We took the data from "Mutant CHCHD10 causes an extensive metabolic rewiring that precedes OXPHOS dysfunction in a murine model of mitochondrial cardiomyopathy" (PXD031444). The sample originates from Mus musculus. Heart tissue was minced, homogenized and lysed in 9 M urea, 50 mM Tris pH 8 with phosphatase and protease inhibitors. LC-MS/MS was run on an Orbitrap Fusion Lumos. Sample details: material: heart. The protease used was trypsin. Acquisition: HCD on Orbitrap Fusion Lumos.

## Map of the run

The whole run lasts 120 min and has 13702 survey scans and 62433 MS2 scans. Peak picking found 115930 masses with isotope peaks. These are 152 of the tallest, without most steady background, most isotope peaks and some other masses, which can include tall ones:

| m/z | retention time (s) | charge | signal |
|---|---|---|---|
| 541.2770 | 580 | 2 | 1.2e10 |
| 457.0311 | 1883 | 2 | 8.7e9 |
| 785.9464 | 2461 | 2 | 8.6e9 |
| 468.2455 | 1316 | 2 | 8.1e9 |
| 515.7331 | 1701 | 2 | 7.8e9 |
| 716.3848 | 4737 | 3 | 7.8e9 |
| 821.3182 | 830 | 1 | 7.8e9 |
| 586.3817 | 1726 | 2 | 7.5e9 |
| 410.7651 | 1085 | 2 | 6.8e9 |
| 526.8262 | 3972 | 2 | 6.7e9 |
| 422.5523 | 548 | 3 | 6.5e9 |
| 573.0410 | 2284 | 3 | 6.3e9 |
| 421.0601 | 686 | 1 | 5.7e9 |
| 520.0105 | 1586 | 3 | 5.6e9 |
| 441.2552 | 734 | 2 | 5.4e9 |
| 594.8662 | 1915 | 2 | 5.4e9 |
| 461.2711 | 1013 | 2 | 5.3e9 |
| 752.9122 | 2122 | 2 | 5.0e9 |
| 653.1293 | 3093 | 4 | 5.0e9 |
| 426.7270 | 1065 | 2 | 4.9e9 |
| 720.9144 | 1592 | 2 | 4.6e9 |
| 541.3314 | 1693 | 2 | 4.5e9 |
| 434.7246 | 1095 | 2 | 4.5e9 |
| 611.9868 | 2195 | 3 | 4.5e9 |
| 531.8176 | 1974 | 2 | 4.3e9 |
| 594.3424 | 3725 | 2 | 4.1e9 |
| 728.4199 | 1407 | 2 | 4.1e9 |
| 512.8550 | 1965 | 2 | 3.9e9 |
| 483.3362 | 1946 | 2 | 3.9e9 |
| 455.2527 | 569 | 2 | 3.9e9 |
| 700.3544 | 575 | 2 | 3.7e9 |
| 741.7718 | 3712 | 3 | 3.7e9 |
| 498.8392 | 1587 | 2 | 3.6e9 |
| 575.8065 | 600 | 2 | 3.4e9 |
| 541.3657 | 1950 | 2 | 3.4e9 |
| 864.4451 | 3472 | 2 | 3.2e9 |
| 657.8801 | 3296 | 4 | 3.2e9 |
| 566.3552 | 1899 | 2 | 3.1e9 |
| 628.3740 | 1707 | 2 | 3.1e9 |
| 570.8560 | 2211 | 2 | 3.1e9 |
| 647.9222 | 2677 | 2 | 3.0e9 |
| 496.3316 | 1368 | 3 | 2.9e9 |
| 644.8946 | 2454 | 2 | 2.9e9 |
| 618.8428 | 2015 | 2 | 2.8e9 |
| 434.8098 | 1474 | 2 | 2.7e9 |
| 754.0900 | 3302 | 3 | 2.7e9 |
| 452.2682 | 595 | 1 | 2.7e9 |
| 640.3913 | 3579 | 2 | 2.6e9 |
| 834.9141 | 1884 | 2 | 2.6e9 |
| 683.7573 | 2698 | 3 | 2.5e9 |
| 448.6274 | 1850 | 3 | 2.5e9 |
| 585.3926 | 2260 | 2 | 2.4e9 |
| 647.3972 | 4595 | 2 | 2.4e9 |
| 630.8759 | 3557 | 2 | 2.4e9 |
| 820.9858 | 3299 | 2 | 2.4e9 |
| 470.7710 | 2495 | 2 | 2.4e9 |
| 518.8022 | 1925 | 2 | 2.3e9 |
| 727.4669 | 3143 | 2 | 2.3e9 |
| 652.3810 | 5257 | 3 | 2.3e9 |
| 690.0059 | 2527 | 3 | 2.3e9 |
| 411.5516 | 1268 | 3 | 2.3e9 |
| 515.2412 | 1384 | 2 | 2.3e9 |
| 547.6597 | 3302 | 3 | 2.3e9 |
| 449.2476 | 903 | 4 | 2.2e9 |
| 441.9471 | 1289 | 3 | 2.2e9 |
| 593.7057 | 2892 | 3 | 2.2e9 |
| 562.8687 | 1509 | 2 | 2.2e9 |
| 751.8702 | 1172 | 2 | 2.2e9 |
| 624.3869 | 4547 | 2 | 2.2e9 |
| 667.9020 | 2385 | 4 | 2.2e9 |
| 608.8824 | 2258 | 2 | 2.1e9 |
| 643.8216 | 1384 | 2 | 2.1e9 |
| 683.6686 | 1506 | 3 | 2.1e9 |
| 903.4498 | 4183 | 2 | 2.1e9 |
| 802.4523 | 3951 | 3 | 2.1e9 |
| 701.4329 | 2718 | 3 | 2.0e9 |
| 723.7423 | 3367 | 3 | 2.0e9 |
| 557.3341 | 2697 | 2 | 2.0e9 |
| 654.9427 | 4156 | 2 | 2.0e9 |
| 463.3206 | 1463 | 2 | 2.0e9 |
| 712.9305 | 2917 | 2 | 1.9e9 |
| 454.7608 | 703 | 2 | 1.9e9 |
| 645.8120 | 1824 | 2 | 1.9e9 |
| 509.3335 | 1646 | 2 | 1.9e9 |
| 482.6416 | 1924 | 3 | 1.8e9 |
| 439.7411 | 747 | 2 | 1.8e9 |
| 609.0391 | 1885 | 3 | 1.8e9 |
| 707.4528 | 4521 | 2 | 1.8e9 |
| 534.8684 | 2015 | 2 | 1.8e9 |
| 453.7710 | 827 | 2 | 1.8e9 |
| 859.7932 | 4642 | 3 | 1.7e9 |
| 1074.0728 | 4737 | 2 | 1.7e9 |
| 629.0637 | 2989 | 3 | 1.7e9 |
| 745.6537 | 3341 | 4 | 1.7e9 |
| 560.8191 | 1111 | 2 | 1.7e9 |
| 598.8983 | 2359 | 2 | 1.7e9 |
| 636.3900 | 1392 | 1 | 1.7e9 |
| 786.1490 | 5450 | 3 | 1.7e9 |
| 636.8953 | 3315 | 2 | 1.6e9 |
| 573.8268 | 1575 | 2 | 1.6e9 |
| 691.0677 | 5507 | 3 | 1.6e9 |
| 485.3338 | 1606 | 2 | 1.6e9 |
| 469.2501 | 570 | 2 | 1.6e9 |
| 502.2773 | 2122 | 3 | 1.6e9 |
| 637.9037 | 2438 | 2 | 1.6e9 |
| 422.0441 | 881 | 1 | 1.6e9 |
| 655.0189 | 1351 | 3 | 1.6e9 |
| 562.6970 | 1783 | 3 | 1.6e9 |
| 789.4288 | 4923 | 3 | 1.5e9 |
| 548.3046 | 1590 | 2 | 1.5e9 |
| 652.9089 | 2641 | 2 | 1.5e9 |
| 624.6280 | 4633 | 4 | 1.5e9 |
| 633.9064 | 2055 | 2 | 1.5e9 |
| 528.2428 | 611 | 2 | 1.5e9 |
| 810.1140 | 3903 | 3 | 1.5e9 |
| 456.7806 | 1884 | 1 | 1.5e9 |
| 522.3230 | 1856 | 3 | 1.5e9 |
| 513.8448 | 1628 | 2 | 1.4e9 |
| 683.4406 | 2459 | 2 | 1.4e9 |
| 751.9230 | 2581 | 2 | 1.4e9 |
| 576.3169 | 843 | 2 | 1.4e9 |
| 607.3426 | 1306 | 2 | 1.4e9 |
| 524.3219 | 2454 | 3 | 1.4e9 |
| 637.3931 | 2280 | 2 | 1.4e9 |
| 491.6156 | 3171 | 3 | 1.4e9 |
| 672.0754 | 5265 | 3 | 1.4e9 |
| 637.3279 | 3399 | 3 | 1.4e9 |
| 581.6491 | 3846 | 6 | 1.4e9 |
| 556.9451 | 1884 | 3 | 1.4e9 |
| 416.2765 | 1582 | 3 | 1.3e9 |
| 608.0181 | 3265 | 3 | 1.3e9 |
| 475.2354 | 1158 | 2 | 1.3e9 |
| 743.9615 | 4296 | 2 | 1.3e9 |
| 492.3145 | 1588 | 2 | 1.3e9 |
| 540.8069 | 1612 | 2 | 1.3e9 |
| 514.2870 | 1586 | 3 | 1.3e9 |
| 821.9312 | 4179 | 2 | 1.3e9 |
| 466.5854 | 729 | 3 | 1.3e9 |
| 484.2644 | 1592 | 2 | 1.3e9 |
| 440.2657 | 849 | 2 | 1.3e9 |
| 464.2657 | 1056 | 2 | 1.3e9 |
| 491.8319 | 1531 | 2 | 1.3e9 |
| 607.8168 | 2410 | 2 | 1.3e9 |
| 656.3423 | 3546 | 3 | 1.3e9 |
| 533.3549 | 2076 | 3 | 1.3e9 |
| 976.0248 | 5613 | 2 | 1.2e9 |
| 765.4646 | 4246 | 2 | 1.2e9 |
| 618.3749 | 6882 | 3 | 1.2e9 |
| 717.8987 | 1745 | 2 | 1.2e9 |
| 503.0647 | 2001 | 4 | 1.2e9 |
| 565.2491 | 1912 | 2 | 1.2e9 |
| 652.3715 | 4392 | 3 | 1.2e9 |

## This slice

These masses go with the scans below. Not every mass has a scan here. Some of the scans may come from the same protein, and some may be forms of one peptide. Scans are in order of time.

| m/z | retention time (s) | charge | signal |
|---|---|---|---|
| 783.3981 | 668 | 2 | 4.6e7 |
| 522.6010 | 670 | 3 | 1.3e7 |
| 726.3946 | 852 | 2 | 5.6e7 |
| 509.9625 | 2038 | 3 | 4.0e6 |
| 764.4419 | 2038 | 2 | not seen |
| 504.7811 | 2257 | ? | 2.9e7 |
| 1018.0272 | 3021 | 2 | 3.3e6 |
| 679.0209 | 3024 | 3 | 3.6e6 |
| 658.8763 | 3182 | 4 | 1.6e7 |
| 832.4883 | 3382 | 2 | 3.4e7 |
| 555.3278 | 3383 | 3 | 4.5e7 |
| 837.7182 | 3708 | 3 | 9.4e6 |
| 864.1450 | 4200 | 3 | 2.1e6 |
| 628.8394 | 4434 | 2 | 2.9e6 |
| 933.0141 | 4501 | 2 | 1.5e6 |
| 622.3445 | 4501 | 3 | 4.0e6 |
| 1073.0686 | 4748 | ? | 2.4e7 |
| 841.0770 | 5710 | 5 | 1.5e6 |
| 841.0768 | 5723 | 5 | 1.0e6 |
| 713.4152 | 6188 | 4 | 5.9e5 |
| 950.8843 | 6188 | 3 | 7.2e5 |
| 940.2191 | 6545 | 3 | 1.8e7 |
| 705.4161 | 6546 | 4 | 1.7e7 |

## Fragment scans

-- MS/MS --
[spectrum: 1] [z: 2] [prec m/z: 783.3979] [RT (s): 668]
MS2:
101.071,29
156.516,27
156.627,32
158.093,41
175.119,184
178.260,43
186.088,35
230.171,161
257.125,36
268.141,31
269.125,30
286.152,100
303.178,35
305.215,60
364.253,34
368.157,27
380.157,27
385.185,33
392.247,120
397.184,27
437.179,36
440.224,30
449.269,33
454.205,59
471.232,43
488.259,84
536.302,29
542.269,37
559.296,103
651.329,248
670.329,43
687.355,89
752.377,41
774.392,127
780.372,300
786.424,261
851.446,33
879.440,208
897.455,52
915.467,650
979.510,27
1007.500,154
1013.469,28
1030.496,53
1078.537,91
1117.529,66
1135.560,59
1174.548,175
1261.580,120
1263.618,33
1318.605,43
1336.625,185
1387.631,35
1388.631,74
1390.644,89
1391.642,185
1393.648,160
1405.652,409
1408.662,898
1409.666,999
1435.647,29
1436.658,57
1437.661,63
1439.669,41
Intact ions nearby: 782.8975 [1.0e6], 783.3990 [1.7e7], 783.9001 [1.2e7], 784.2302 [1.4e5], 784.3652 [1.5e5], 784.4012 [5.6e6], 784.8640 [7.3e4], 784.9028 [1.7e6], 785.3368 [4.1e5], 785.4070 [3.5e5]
First choice: [+304.2071]-SGSDEVQAGQQR
Assignment confidence: confident
Also possible: none found
Source protein: Complement C3 (C3, P01027)
Peaks accounted for: immonium Q 101.07, y1-NH3 158.09, y1 175.12, int(GQ) 186.09, int(QQ) 257.13, y2-NH3 286.15, y2 303.18, intact tag 305.22, a1 364.25, int(QAGQ) 385.19, b1 392.25, b2 449.27, y4-NH3 471.23, y4 488.26, b3 536.30, y5-NH3 542.27, y5 559.30, b4 651.33, y6-NH3 670.33, y6 687.36, a5 752.38, parent-H2O++ 774.39, b5 780.37, y7 786.42, a6 851.45, b6 879.44, y8-H2O 897.46, y8 915.47, a7 979.51, b7 1007.50, y9-NH3 1013.47, y9 1030.50, b8 1078.54, y10 1117.53, b9 1135.56, y11 1174.55, b10 1263.62

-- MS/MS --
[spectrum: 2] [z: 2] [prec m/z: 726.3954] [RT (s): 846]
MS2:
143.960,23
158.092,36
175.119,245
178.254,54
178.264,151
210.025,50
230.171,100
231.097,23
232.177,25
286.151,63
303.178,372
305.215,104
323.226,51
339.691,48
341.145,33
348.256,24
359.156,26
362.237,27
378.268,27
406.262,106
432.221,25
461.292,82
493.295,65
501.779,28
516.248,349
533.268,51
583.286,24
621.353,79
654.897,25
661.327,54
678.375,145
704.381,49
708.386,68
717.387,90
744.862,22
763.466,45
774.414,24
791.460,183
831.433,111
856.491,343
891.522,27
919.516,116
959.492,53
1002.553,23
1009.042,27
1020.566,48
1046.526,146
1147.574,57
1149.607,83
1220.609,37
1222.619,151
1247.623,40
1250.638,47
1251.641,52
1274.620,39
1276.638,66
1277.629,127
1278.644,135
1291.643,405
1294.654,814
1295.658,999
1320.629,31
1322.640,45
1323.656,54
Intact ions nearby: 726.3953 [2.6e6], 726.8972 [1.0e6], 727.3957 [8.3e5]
First choice: [+304.2071]-TSQGLQTEQR
Assignment confidence: confident
Also possible: none found
Source protein: Complement C3 (C3, P01027)
Peaks accounted for: y1-NH3 158.09, y1 175.12, y2-NH3 286.15, y2 303.18, intact tag 305.22, int(QTE-H2O) 341.15, int(QTE) 359.16, a1 378.27, b1 406.26, y3 432.22, b2 493.30, y4 533.27, b3 621.35, y5 661.33, b4 678.38, parent-H2O++ 717.39, a5 763.47, y6 774.41, b5 791.46, y7 831.43, a6 891.52, b6 919.52, y8 959.49, b7-H2O 1002.55, b7 1020.57, y9 1046.53, b8 1149.61

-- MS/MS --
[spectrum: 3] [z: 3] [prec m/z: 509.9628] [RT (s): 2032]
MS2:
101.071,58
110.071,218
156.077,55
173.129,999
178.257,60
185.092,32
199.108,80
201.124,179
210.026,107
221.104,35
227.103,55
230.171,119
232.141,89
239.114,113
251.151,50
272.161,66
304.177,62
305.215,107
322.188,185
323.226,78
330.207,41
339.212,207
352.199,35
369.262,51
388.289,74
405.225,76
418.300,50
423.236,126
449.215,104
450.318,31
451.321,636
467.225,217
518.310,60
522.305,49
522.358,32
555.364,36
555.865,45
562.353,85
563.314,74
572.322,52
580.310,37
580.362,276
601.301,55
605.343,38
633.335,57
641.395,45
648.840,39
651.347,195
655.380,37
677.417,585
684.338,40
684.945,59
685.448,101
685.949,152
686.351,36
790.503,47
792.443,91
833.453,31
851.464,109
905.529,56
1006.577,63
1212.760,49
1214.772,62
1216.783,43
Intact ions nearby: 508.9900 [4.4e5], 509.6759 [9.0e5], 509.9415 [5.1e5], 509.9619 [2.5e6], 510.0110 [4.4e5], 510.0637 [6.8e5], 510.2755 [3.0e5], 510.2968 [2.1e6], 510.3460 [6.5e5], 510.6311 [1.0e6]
First choice: TVAIHTLDPEK[+304.2071]
Assignment confidence: confident
Also possible: none found
Source protein: Complement C3 (C3, P01027)
Peaks accounted for: immonium H 110.07, a2 173.13, int(PE-CO) 199.11, b2 201.12, int(HT-H2O) 221.10, int(PE) 227.10, int(HT) 239.11, int(IH) 251.15, b3 272.16, intact tag 305.22, int(AIH) 322.19, y3-H2O++ 330.21, y3++ 339.21, int(IHT) 352.20, int(AIHT) 423.24, y1 451.32, int(HTLD) 467.23, b5 522.31, y2-H2O 562.35, y7-H2O++ 563.31, y7++ 572.32, y2 580.36, b6-H2O 605.34, y9-H2O++ 655.38, y3 677.42, y4 792.44, b8-H2O 833.45, b8 851.46, y5 905.53, y6 1006.58

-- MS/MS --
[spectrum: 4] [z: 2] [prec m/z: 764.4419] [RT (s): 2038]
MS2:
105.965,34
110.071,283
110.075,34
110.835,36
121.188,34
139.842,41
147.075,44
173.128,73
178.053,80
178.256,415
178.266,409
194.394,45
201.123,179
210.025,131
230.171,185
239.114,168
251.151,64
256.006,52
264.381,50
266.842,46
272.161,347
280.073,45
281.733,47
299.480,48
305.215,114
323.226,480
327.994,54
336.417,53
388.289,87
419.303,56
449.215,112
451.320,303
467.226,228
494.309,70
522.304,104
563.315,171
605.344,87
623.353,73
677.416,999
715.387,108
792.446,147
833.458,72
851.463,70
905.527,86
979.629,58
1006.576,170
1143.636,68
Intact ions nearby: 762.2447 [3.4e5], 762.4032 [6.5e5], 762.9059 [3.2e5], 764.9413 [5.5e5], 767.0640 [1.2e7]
Same neutral mass as scan 3, in a different charge state and at about the same time. The peaks in common include scan 3's b3, b5, b8, y1, y3, y4, y5 and y6.
First choice: TVAIHTLDPEK[+304.2071]
Assignment confidence: confident
Also possible: none found
Source protein: Complement C3 (C3, P01027)
Peaks accounted for: immonium H 110.07, a2 173.13, b2 201.12, int(HT) 239.11, int(IH) 251.15, b3 272.16, intact tag 305.22, y1 451.32, int(HTLD) 467.23, a5 494.31, b5 522.30, y7-H2O++ 563.32, b6-H2O 605.34, b6 623.35, y3 677.42, y4 792.45, b8-H2O 833.46, b8 851.46, y5 905.53, y6 1006.58, y7 1143.64

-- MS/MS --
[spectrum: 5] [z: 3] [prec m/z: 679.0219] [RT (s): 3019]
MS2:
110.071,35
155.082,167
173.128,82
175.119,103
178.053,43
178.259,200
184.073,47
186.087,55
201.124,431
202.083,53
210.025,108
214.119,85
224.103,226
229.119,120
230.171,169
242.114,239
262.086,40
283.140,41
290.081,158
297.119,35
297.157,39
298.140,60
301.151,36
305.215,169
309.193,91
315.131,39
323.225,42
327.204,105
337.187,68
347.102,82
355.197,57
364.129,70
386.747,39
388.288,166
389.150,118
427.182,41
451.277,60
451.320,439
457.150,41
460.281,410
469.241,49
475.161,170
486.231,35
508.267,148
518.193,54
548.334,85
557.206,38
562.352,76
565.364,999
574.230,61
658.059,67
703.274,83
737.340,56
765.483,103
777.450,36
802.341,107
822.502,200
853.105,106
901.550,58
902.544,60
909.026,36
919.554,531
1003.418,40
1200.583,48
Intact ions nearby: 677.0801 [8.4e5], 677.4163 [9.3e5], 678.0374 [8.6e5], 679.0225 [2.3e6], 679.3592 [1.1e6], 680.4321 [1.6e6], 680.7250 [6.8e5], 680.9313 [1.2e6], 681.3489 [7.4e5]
First choice: DIC[+57.0215]EGQVNSLPGSINK[+304.2071]
Assignment confidence: confident
Also possible: none found
Source protein: Complement C3 (C3, P01027)
Peaks accounted for: int(PG) 155.08, int(NS-H2O) 184.07, int(GQ) 186.09, a2 201.12, int(NS) 202.08, int(VN) 214.12, int(PGS-H2O) 224.10, b2 229.12, int(PGS) 242.11, int(C[+57.0215]E-CO) 262.09, int(VNS-H2O) 283.14, int(C[+57.0215]E) 290.08, int(EGQ-H2O) 297.12, int(VNS) 301.15, intact tag 305.22, int(EGQ) 315.13, int(C[+57.0215]EG) 347.10, int(SLPG) 355.20, b3 389.15, y6-H2O++ 451.28, y1 451.32, y6++ 460.28, int(PGSIN) 469.24, int(C[+57.0215]EGQ) 475.16, b4 518.19, y2-NH3 548.33, b5-H2O 557.21, y2 565.36, b6 703.27, y4 765.48, b7 802.34, y5 822.50, y6-H2O 901.55, y6 919.55, b9 1003.42

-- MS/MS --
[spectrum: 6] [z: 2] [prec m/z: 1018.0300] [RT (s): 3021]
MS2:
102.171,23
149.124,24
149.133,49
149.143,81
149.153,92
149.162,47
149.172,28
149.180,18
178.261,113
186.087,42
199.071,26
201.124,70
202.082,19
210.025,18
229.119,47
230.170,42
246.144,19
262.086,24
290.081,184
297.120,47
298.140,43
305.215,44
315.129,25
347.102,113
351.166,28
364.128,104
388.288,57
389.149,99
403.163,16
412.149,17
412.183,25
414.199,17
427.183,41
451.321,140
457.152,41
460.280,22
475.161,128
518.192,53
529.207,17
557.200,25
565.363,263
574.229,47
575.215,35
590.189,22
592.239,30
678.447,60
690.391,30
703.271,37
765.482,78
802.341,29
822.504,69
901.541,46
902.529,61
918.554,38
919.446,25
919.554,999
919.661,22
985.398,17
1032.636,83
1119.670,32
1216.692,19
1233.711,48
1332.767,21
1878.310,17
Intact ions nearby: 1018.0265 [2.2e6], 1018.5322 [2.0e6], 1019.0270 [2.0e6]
The same neutral mass as scan 5, in a different charge state and at about the same time. The peaks in common include scan 5's b4, b6, b7, y1, y2, y4, y5 and y6.
First choice: DIC[+57.0215]EGQVNSLPGSINK[+304.2071]
Assignment confidence: confident
Also possible: none found
Source protein: Complement C3 (C3, P01027)
Peaks accounted for: int(GQ) 186.09, a2 201.12, int(NS) 202.08, b2 229.12, int(C[+57.0215]E-CO) 262.09, int(C[+57.0215]E) 290.08, int(EGQ-H2O) 297.12, intact tag 305.22, int(EGQ) 315.13, int(C[+57.0215]EG) 347.10, b3 389.15, int(IC[+57.0215]E) 403.16, int(EGQV) 414.20, y1 451.32, int(C[+57.0215]EGQ) 475.16, b4 518.19, b5-H2O 557.20, y2 565.36, b5 575.22, y3 678.45, b6 703.27, y4 765.48, b7 802.34, y5 822.50, y6-H2O 901.54, y6-NH3 902.53, y6 919.55, b9-H2O 985.40, y7 1032.64, y8 1119.67, y9-NH3 1216.69, y9 1233.71

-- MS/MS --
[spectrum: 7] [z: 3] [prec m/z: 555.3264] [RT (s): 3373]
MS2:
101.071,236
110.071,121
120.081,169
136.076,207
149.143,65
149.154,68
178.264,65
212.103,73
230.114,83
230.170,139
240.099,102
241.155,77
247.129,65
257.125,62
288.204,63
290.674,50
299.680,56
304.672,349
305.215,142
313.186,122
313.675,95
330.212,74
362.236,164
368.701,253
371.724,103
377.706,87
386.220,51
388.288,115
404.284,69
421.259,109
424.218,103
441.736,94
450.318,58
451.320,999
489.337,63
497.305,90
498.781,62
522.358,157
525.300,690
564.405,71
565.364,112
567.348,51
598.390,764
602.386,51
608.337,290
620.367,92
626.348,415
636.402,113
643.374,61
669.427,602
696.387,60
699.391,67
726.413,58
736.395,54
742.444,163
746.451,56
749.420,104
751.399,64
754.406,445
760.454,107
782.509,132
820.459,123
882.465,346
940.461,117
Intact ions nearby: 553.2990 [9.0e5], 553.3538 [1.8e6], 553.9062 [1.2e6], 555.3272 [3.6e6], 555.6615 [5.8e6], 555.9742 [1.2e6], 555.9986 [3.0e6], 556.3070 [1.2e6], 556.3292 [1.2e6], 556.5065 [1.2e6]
First choice: [+304.2071]-GYTQQLAFK[+304.2071]
Assignment confidence: confident
Also possible: none found
Source protein: Complement C3 (C3, P01027)
Peaks accounted for: immonium Q 101.07, immonium F 120.08, immonium Y 136.08, int(TQ-H2O) 212.10, int(TQ) 230.11, int(QQ) 257.13, intact tag 305.22, int(QLA) 313.19, b1 362.24, y1 451.32, a2 497.31, b2 525.30, y2 598.39, b3-H2O 608.34, b3 626.35, y3 669.43, a4 726.41, b4-H2O 736.40, b4 754.41, y4 782.51, b5 882.47

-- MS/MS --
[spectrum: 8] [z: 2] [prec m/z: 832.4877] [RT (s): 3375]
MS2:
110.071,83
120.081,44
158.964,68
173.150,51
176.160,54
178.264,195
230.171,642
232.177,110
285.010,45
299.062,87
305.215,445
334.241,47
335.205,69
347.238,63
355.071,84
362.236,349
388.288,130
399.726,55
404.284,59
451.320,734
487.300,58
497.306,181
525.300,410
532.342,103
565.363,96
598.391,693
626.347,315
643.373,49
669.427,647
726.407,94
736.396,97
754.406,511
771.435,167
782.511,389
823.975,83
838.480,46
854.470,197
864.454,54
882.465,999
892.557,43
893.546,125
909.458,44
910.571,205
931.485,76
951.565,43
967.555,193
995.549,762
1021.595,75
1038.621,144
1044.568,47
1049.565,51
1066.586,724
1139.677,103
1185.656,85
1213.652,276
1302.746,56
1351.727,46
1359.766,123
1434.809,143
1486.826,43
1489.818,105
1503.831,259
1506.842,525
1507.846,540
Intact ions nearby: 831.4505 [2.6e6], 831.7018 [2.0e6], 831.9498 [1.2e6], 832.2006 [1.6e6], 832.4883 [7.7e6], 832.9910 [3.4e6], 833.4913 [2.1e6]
Same neutral mass as scan 7, in a different charge state and at about the same time. Shared peaks include scan 7's b2, b3, b4, b5, y1, y2, y3 and y4.
First choice: [+304.2071]-GYTQQLAFK[+304.2071]
Assignment confidence: confident
Also possible: none found
Source protein: Complement C3 (C3, P01027)
Peaks accounted for: immonium F 120.08, intact tag 305.22, a1 334.24, b1 362.24, y1 451.32, a2 497.31, b2 525.30, y2 598.39, b3 626.35, y3 669.43, a4 726.41, b4-H2O 736.40, b4 754.41, y4 782.51, parent-NH3++ 823.98, a5 854.47, b5-H2O 864.45, b5 882.47, y5-NH3 893.55, y5 910.57, a6 967.56, b6 995.55, y6-NH3 1021.60, y6 1038.62, b7-NH3 1049.57, b7 1066.59, y7 1139.68, a8 1185.66, b8 1213.65, y8 1302.75

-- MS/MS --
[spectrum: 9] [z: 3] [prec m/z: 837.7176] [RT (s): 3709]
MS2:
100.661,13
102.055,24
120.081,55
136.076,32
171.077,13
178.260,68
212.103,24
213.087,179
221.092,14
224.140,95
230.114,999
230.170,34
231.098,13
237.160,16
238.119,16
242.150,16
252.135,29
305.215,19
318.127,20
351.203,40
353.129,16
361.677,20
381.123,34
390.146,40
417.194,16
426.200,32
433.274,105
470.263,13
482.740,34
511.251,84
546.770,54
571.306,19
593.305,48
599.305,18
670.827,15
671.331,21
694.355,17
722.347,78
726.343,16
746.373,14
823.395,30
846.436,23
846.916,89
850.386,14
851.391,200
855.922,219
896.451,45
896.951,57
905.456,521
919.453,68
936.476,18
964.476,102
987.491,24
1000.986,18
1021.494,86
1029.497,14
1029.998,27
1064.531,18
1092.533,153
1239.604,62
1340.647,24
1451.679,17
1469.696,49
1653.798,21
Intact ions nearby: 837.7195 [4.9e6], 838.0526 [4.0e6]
First choice: [+304.2071]-QC[+57.0215]EELGAFTESM[+15.9949]VVYGC[+57.0215]PN
Assignment confidence: probable
Also possible: none found
Source protein: Complement C3 (C3, P01027)
Peaks accounted for: immonium E 102.06, immonium F 120.08, immonium Y 136.08, y2-H2O 212.10, y2-NH3 213.09, int(YG) 221.09, y2 230.11, int(TE) 231.10, int(LGA) 242.15, intact tag 305.22, int(YGC[+57.0215]) 381.12, y3 390.15, b1 433.27, b2 593.31, a3 694.36, b3 722.35, a4 823.40, b4 851.39, a5 936.48, b5 964.48, b6 1021.49, b7 1092.53, b8 1239.60, b9 1340.65, b10-H2O 1451.68, b10 1469.70

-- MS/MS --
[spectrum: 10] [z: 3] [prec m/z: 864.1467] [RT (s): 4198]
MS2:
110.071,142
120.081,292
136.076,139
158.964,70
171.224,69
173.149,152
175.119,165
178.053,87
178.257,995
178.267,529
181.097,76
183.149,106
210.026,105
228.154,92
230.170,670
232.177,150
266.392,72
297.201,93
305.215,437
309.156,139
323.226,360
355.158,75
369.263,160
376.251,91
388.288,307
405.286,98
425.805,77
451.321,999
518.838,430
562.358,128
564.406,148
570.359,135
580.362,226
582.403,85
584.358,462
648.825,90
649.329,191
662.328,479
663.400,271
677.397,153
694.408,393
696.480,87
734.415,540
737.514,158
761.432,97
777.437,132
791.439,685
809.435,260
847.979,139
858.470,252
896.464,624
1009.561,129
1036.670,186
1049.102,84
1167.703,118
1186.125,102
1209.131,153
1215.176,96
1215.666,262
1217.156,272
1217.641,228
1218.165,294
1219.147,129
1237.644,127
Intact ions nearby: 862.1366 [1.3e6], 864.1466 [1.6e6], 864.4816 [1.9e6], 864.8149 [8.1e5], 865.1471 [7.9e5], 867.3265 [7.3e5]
First choice: [+304.2071]-K[+304.2071]LGEMWNNLSDNEK[+304.2071]
Assignment confidence: confident
Also possible: none found
Source protein: High mobility group protein B3 (Hmgb3, O54879)
Peaks accounted for: intact tag 305.22, b1++ 369.26, b2++ 425.81, y1 451.32, b4++ 518.84, y2-H2O 562.36, y2 580.36, b5++ 584.36, b6++ 677.40, y3 694.41, b7++ 734.42, b1 737.51, b8++ 791.44, y4 809.44, b9++ 847.98, parent-NH3+++ 858.47, y5 896.46, y6 1009.56, b4 1036.67, b5 1167.70, y8 1237.64

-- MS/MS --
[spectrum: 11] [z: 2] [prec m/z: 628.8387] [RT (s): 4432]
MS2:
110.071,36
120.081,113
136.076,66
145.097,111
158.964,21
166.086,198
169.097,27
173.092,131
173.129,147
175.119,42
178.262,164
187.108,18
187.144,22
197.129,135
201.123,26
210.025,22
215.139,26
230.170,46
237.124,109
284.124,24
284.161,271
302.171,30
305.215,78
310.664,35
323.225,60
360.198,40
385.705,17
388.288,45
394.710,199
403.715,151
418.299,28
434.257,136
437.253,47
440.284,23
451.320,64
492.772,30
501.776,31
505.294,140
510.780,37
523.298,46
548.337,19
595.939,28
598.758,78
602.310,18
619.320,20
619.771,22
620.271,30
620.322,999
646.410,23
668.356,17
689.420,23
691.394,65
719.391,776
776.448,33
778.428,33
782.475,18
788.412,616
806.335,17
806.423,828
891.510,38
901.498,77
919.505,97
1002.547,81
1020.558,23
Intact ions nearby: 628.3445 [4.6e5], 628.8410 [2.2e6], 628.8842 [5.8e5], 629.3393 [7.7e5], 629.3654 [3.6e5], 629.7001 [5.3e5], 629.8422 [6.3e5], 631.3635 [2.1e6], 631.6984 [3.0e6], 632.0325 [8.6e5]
First choice: [+304.2071]-EADVSLTAF
Assignment confidence: confident
Also possible: none found
Source protein: Complement C3 (C3, P01027)
Peaks accounted for: immonium F 120.08, int(TA-CO) 145.10, y1 166.09, int(VS-H2O) 169.10, int(TA) 173.09, int(SL-CO) 173.13, int(VS) 187.11, int(LT-CO) 187.14, int(LT-H2O) 197.13, int(SL) 201.12, int(LT) 215.14, y2 237.12, int(SLT-H2O) 284.16, int(SLT) 302.17, intact tag 305.22, b1 434.26, b2 505.29, b3-H2O 602.31, b3 620.32, a4 691.39, b4 719.39, a5 778.43, b5-H2O 788.41, b5 806.42, a6 891.51, b6-H2O 901.50, b6 919.51, b7-H2O 1002.55, b7 1020.56

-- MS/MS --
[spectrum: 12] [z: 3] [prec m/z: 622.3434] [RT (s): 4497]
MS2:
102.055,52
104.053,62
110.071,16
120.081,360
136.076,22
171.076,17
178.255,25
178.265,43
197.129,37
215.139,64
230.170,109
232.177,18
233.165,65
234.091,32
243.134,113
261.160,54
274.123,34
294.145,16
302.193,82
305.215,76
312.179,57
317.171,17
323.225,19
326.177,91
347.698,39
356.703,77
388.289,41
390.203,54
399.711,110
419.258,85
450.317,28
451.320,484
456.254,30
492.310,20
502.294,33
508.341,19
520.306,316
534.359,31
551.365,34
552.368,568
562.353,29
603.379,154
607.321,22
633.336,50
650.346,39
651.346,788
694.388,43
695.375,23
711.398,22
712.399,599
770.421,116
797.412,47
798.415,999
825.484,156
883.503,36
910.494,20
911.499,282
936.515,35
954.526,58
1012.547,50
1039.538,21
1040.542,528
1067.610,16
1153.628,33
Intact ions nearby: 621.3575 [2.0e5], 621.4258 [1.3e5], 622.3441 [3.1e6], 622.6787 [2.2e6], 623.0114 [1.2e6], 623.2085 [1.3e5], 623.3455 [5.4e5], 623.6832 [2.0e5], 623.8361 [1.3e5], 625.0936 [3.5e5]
First choice: [+304.2071]-NTMFLEIC[+57.0215]TK[+304.2071]
Assignment confidence: confident
Also possible: none found
Source protein: Complement C3 (C3, P01027)
Peaks accounted for: immonium E 102.06, immonium M 104.05, immonium F 120.08, int(LE-CO) 215.14, int(FL-CO) 233.17, int(LE) 243.13, int(FL) 261.16, int(IC[+57.0215]) 274.12, intact tag 305.22, y3-H2O++ 347.70, y3++ 356.70, int(FLE) 390.20, b1 419.26, y1 451.32, a2 492.31, b2-H2O 502.29, b2 520.31, y2-H2O 534.36, y2 552.37, b3-H2O 633.34, b3 651.35, y3-H2O 694.39, y3-NH3 695.38, y3 712.40, a4 770.42, b4 798.42, y4 825.48, a5 883.50, b5 911.50, y5-H2O 936.52, y5 954.53, a6 1012.55, b6 1040.54, y6 1067.61, b7 1153.63

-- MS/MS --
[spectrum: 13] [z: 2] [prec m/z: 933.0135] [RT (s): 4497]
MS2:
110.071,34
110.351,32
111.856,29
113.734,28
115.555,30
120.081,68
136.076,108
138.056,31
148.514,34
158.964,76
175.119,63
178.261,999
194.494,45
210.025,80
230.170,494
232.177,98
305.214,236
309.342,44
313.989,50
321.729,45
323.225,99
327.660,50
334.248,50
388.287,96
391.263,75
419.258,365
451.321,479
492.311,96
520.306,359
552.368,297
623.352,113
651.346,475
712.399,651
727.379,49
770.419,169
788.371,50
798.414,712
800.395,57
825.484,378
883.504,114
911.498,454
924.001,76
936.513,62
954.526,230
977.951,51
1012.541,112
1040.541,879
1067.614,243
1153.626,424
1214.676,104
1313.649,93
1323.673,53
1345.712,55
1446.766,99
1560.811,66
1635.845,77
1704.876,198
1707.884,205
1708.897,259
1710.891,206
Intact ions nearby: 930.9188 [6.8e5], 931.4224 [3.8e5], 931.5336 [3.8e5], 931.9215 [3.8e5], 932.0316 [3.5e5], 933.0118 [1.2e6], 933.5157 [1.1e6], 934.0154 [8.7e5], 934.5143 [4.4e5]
The same neutral mass as scan 12, in a different charge state and at about the same time. Recurring here: scan 12's b6, b7, y1, y2, y3, y4, y5 and y6.
First choice: [+304.2071]-NTMFLEIC[+57.0215]TK[+304.2071]
Assignment confidence: confident
Also possible: none found
Source protein: Complement C3 (C3, P01027)
Peaks accounted for: immonium F 120.08, intact tag 305.21, a1 391.26, b1 419.26, y1 451.32, a2 492.31, b2 520.31, y2 552.37, a3 623.35, b3 651.35, y3 712.40, a4 770.42, b4 798.41, y4 825.48, a5 883.50, b5 911.50, parent-H2O++ 924.00, y5-H2O 936.51, y5 954.53, a6 1012.54, b6 1040.54, y6 1067.61, b7 1153.63, y7 1214.68, b8 1313.65, y8 1345.71, y9 1446.77

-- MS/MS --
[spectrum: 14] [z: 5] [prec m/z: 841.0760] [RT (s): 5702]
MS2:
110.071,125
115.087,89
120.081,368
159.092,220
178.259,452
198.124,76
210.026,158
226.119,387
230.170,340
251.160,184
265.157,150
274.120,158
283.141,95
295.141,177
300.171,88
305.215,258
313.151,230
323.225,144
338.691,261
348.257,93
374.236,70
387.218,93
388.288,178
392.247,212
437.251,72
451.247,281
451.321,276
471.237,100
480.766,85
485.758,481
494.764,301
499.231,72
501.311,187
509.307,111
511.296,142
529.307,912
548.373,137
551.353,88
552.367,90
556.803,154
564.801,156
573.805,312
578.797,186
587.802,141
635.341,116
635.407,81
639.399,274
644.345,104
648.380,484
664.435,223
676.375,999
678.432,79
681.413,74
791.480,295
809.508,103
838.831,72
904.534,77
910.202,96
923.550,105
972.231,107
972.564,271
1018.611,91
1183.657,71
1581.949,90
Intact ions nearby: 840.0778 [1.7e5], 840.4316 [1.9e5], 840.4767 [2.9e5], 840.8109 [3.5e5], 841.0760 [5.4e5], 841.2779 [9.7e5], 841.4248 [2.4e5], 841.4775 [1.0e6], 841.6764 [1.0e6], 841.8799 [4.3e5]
First choice: [+304.2071]-SHFPQSWLWTIEELK[+304.2071]EPEK[+304.2071]NGISTK[+304.2071]
Assignment confidence: confident
Also possible: none found
Source protein: Complement C3 (C3, P01027)
Peaks accounted for: immonium H 110.07, immonium F 120.08, immonium W 159.09, int(PQ-CO) 198.12, int(PQ) 226.12, b2++ 265.16, int(SW) 274.12, int(PQS-H2O) 295.14, int(WL) 300.17, intact tag 305.22, int(PQS) 313.15, b3++ 338.69, b4++ 387.22, b1 392.25, b5++ 451.25, y1 451.32, b6-H2O++ 485.76, b6++ 494.76, int(PQSW) 499.23, a2 501.31, b2-H2O 511.30, b2 529.31, y2 552.37, b7-H2O++ 578.80, b7++ 587.80, b8-H2O++ 635.34, y3 639.40, b8++ 644.35, a3 648.38, b3 676.38, y7++ 678.43, y9++ 791.48, y5 809.51, y14+++ 838.83, y16+++ 910.20, y6 923.55, y17+++ 972.23, y17+++ M+1 972.56, y9 1581.95

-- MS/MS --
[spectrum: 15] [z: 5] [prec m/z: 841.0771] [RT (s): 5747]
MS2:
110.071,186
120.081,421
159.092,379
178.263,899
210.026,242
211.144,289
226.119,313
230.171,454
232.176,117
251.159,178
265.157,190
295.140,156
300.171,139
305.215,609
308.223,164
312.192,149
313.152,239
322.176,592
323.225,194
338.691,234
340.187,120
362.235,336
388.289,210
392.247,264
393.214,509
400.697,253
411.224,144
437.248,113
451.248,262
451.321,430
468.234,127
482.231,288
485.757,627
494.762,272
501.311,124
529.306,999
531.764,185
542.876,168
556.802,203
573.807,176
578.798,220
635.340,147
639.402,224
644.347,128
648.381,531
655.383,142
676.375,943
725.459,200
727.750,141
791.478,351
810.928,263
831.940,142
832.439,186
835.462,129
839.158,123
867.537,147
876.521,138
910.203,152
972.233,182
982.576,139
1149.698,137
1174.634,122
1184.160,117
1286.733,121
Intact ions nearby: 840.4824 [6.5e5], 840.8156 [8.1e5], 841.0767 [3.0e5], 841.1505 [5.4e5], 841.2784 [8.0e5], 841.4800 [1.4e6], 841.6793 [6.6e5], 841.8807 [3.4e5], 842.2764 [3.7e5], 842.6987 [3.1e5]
The same precursor as scan 14. Recurring here: scan 14's b5++, b6++, b8++, y1, y3, y9++, y16+++ and y17+++.
First choice: [+304.2071]-SHFPQSWLWTIEELK[+304.2071]EPEK[+304.2071]NGISTK[+304.2071]
Assignment confidence: probable
Also possible: none found
Source protein: Complement C3 (C3, P01027)
Peaks accounted for: immonium H 110.07, immonium F 120.08, immonium W 159.09, int(PQ) 226.12, b2++ 265.16, int(PQS-H2O) 295.14, int(WL) 300.17, intact tag 305.22, int(PQS) 313.15, b3++ 338.69, b1 392.25, b5++ 451.25, y1 451.32, b6-H2O++ 485.76, b6++ 494.76, a2 501.31, b2 529.31, b7-H2O++ 578.80, b8-H2O++ 635.34, y3 639.40, b8++ 644.35, a3 648.38, b3 676.38, y9++ 791.48, y15+++ 876.52, y16+++ 910.20, y17+++ 972.23

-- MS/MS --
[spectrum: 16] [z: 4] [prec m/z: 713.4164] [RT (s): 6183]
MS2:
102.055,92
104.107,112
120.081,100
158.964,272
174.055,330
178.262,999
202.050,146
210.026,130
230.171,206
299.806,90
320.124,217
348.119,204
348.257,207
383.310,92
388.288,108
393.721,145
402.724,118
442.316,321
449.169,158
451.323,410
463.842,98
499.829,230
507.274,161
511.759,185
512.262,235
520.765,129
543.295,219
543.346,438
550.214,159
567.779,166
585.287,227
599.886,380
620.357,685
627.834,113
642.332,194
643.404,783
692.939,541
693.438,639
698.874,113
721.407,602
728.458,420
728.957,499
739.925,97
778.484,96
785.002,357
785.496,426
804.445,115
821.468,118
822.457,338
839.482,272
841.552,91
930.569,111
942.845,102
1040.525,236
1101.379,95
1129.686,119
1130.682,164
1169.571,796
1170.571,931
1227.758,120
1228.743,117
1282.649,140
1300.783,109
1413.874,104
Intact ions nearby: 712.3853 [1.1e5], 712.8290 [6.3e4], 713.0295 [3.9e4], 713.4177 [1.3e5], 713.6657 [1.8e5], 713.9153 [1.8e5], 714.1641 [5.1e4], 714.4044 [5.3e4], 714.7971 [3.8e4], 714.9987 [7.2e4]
First choice: [+304.2071]-DSITTW[+31.9898]EILAVSLSDK[+304.2071]K[+304.2071]
Assignment confidence: probable
Also possible: none found
Source protein: Complement C3 (C3, P01027)
Peaks accounted for: immonium E 102.06, int(TW[+31.9898]) 320.12, int(W[+31.9898]E) 348.12, y2++ 442.32, int(TW[+31.9898]E) 449.17, y1 451.32, y3++ 499.83, b2 507.27, y4++ 543.35, int(TTW[+31.9898]E) 550.21, y5++ 599.89, b3 620.36, y6++ 643.40, y7++ 692.94, y7++ M+1 693.44, b4 721.41, y8++ 728.46, y8++ M+1 728.96, y9++ 785.00, b5-H2O 804.45, b5 822.46, y10++ 841.55, b6 1040.53, b7 1169.57, b7 M+1 1170.57, b8 1282.65

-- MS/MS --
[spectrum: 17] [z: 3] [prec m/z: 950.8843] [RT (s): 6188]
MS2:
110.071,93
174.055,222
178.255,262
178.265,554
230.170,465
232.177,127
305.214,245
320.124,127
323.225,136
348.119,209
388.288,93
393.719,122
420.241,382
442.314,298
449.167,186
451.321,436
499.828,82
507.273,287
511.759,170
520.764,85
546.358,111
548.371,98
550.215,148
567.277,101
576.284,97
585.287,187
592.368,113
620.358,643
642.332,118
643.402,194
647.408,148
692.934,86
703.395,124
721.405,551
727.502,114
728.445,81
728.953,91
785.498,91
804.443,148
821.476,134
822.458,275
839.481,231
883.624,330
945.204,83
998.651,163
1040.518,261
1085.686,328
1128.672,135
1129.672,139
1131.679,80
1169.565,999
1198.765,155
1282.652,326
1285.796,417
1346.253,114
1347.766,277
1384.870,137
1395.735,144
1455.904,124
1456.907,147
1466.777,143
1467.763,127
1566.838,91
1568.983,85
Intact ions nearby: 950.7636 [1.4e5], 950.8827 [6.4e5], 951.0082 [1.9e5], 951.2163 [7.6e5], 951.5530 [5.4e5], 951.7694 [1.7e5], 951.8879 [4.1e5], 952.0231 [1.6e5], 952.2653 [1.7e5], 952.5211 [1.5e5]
The same neutral mass as scan 16, at another charge and at about the same time. The peaks in common include scan 16's b6, b7, b8, y1, y2++, y3++, y6++ and y7++.
First choice: [+304.2071]-DSITTW[+31.9898]EILAVSLSDK[+304.2071]K[+304.2071]
Assignment confidence: probable
Also possible: none found
Source protein: Complement C3 (C3, P01027)
Peaks accounted for: intact tag 305.21, int(TW[+31.9898]) 320.12, int(W[+31.9898]E) 348.12, b1 420.24, y2++ 442.31, int(TW[+31.9898]E) 449.17, y1 451.32, y3++ 499.83, b2 507.27, int(TTW[+31.9898]E) 550.22, a3 592.37, b3 620.36, y6++ 643.40, y7++ 692.93, b4-H2O 703.40, b4 721.41, b5-H2O 804.44, b5 822.46, y2 883.62, parent-NH3+++ 945.20, y3 998.65, b6 1040.52, y4 1085.69, b7 1169.57, y5 1198.77, b8 1282.65, y6 1285.80, y7 1384.87, b9 1395.74, y8 1455.90, y8 M+1 1456.91, b10 1466.78, y9 1568.98

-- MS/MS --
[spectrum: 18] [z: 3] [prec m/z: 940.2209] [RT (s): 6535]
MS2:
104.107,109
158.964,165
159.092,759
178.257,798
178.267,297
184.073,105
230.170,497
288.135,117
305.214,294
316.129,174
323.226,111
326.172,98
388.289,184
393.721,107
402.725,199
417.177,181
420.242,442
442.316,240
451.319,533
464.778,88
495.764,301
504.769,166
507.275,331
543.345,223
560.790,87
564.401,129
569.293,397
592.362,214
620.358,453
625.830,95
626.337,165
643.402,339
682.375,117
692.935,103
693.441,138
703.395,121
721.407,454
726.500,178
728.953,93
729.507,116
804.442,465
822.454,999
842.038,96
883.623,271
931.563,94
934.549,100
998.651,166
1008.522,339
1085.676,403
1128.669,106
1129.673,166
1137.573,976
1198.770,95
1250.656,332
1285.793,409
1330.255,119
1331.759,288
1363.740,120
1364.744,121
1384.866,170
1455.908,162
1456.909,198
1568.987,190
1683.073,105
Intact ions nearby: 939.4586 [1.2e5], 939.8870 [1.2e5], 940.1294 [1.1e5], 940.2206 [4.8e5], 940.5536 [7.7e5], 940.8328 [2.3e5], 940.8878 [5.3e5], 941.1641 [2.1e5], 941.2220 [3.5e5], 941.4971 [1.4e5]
Compared with scan 17, the neutral mass is about 31.99 Da lighter. The peaks in common include that scan's y4, y5, y6, y6++, y7, y7++, y8 and y9. Moved by the same mass: that scan's b6 to 1008.52, b7 to 1137.57, b8 to 1250.66, b9 to 1363.74.
First choice: [+304.2071]-DSITTWEILAVSLSDK[+304.2071]K[+304.2071]
Assignment confidence: confident
Also possible: none found
Source protein: Complement C3 (C3, P01027)
Peaks accounted for: immonium W 159.09, int(TW) 288.14, intact tag 305.21, int(WE) 316.13, int(TWE) 417.18, b1 420.24, y2++ 442.32, y1 451.32, b2 507.28, y4++ 543.35, a3 592.36, b3 620.36, y6++ 643.40, y7++ 692.94, y7++ M+1 693.44, b4-H2O 703.40, b4 721.41, b5-H2O 804.44, b5 822.45, y2 883.62, parent-NH3+++ 934.55, y3 998.65, b6 1008.52, y4 1085.68, b7 1137.57, y5 1198.77, b8 1250.66, y6 1285.79, b9 1363.74, b9 M+1 1364.74, y7 1384.87, y8 1455.91, y8 M+1 1456.91, y9 1568.99

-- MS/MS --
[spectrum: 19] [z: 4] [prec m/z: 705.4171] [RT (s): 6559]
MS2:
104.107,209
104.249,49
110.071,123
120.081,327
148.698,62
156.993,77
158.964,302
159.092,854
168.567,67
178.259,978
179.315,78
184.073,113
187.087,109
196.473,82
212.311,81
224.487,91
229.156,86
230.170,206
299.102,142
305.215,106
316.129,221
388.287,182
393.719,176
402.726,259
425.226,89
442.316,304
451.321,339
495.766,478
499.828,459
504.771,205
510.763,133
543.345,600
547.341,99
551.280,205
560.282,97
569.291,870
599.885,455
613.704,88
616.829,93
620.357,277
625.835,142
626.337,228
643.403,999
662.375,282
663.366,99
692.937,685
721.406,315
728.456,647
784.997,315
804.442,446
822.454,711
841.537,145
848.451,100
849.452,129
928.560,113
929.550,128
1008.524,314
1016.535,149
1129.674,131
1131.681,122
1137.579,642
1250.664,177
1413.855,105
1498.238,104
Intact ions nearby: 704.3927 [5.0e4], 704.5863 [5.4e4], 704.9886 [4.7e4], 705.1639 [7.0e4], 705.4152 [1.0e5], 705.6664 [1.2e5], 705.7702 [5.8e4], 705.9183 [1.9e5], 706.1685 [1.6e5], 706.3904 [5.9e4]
The same neutral mass as scan 18, at another charge and at about the same time. The peaks in common include scan 18's b6, b7, b8, y1, y2++, y4++, y6++ and y7++.
First choice: [+304.2071]-DSITTWEILAVSLSDK[+304.2071]K[+304.2071]
Assignment confidence: confident
Also possible: none found
Source protein: Complement C3 (C3, P01027)
Peaks accounted for: immonium W 159.09, intact tag 305.22, int(WE) 316.13, y2++ 442.32, y1 451.32, y3++ 499.83, y4++ 543.35, y5++ 599.89, b3 620.36, y6++ 643.40, y7++ 692.94, b4 721.41, y8++ 728.46, y9++ 785.00, b5-H2O 804.44, b5 822.45, y10++ 841.54, b6 1008.52, b7 1137.58, b8 1250.66

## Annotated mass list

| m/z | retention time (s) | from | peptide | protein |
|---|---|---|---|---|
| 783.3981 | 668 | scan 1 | [+304.2071]-SGSDEVQAGQQR | C3 |
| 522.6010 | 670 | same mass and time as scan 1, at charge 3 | [+304.2071]-SGSDEVQAGQQR | C3 |
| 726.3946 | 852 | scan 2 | [+304.2071]-TSQGLQTEQR | C3 |
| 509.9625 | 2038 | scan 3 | TVAIHTLDPEK[+304.2071] | C3 |
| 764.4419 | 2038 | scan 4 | TVAIHTLDPEK[+304.2071] | C3 |
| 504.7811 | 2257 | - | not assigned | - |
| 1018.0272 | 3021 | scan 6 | DIC[+57.0215]EGQVNSLPGSINK[+304.2071] | C3 |
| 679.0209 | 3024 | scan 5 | DIC[+57.0215]EGQVNSLPGSINK[+304.2071] | C3 |
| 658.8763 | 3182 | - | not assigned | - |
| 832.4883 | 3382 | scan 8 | [+304.2071]-GYTQQLAFK[+304.2071] | C3 |
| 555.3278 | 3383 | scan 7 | [+304.2071]-GYTQQLAFK[+304.2071] | C3 |
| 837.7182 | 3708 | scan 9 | [+304.2071]-QC[+57.0215]EELGAFTESM[+15.9949]VVYGC[+57.0215]PN | C3 |
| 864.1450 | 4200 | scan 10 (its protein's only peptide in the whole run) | [+304.2071]-K[+304.2071]LGEMWNNLSDNEK[+304.2071] | Hmgb3 (rests on one peptide) |
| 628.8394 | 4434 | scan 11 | [+304.2071]-EADVSLTAF | C3 |
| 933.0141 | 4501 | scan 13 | [+304.2071]-NTMFLEIC[+57.0215]TK[+304.2071] | C3 |
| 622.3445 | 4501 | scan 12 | [+304.2071]-NTMFLEIC[+57.0215]TK[+304.2071] | C3 |
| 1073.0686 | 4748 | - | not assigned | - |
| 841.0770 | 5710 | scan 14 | [+304.2071]-SHFPQSWLWTIEELK[+304.2071]EPEK[+304.2071]NGISTK[+304.2071] | C3 |
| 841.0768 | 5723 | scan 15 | [+304.2071]-SHFPQSWLWTIEELK[+304.2071]EPEK[+304.2071]NGISTK[+304.2071] | C3 |
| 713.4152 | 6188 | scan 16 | [+304.2071]-DSITTW[+31.9898]EILAVSLSDK[+304.2071]K[+304.2071] | C3 |
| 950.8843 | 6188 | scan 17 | [+304.2071]-DSITTW[+31.9898]EILAVSLSDK[+304.2071]K[+304.2071] | C3 |
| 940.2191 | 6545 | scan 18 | [+304.2071]-DSITTWEILAVSLSDK[+304.2071]K[+304.2071] | C3 |
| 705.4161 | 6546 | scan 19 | [+304.2071]-DSITTWEILAVSLSDK[+304.2071]K[+304.2071] | C3 |

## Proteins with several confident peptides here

- Scans 1, 2, 3, 4, 5, 6, 7, 8, 9, 11, 12, 13, 14, 15, 16, 17, 18 and 19: 10 peptides of Complement C3 (C3, P01027). These scans cover residues 647-656, 765-789, 797-813, 941-951, 1052-1060, 1138-1146, 1156-1171, 1382-1391, 1571-1582 and 1645-1663 of its 1663 residues.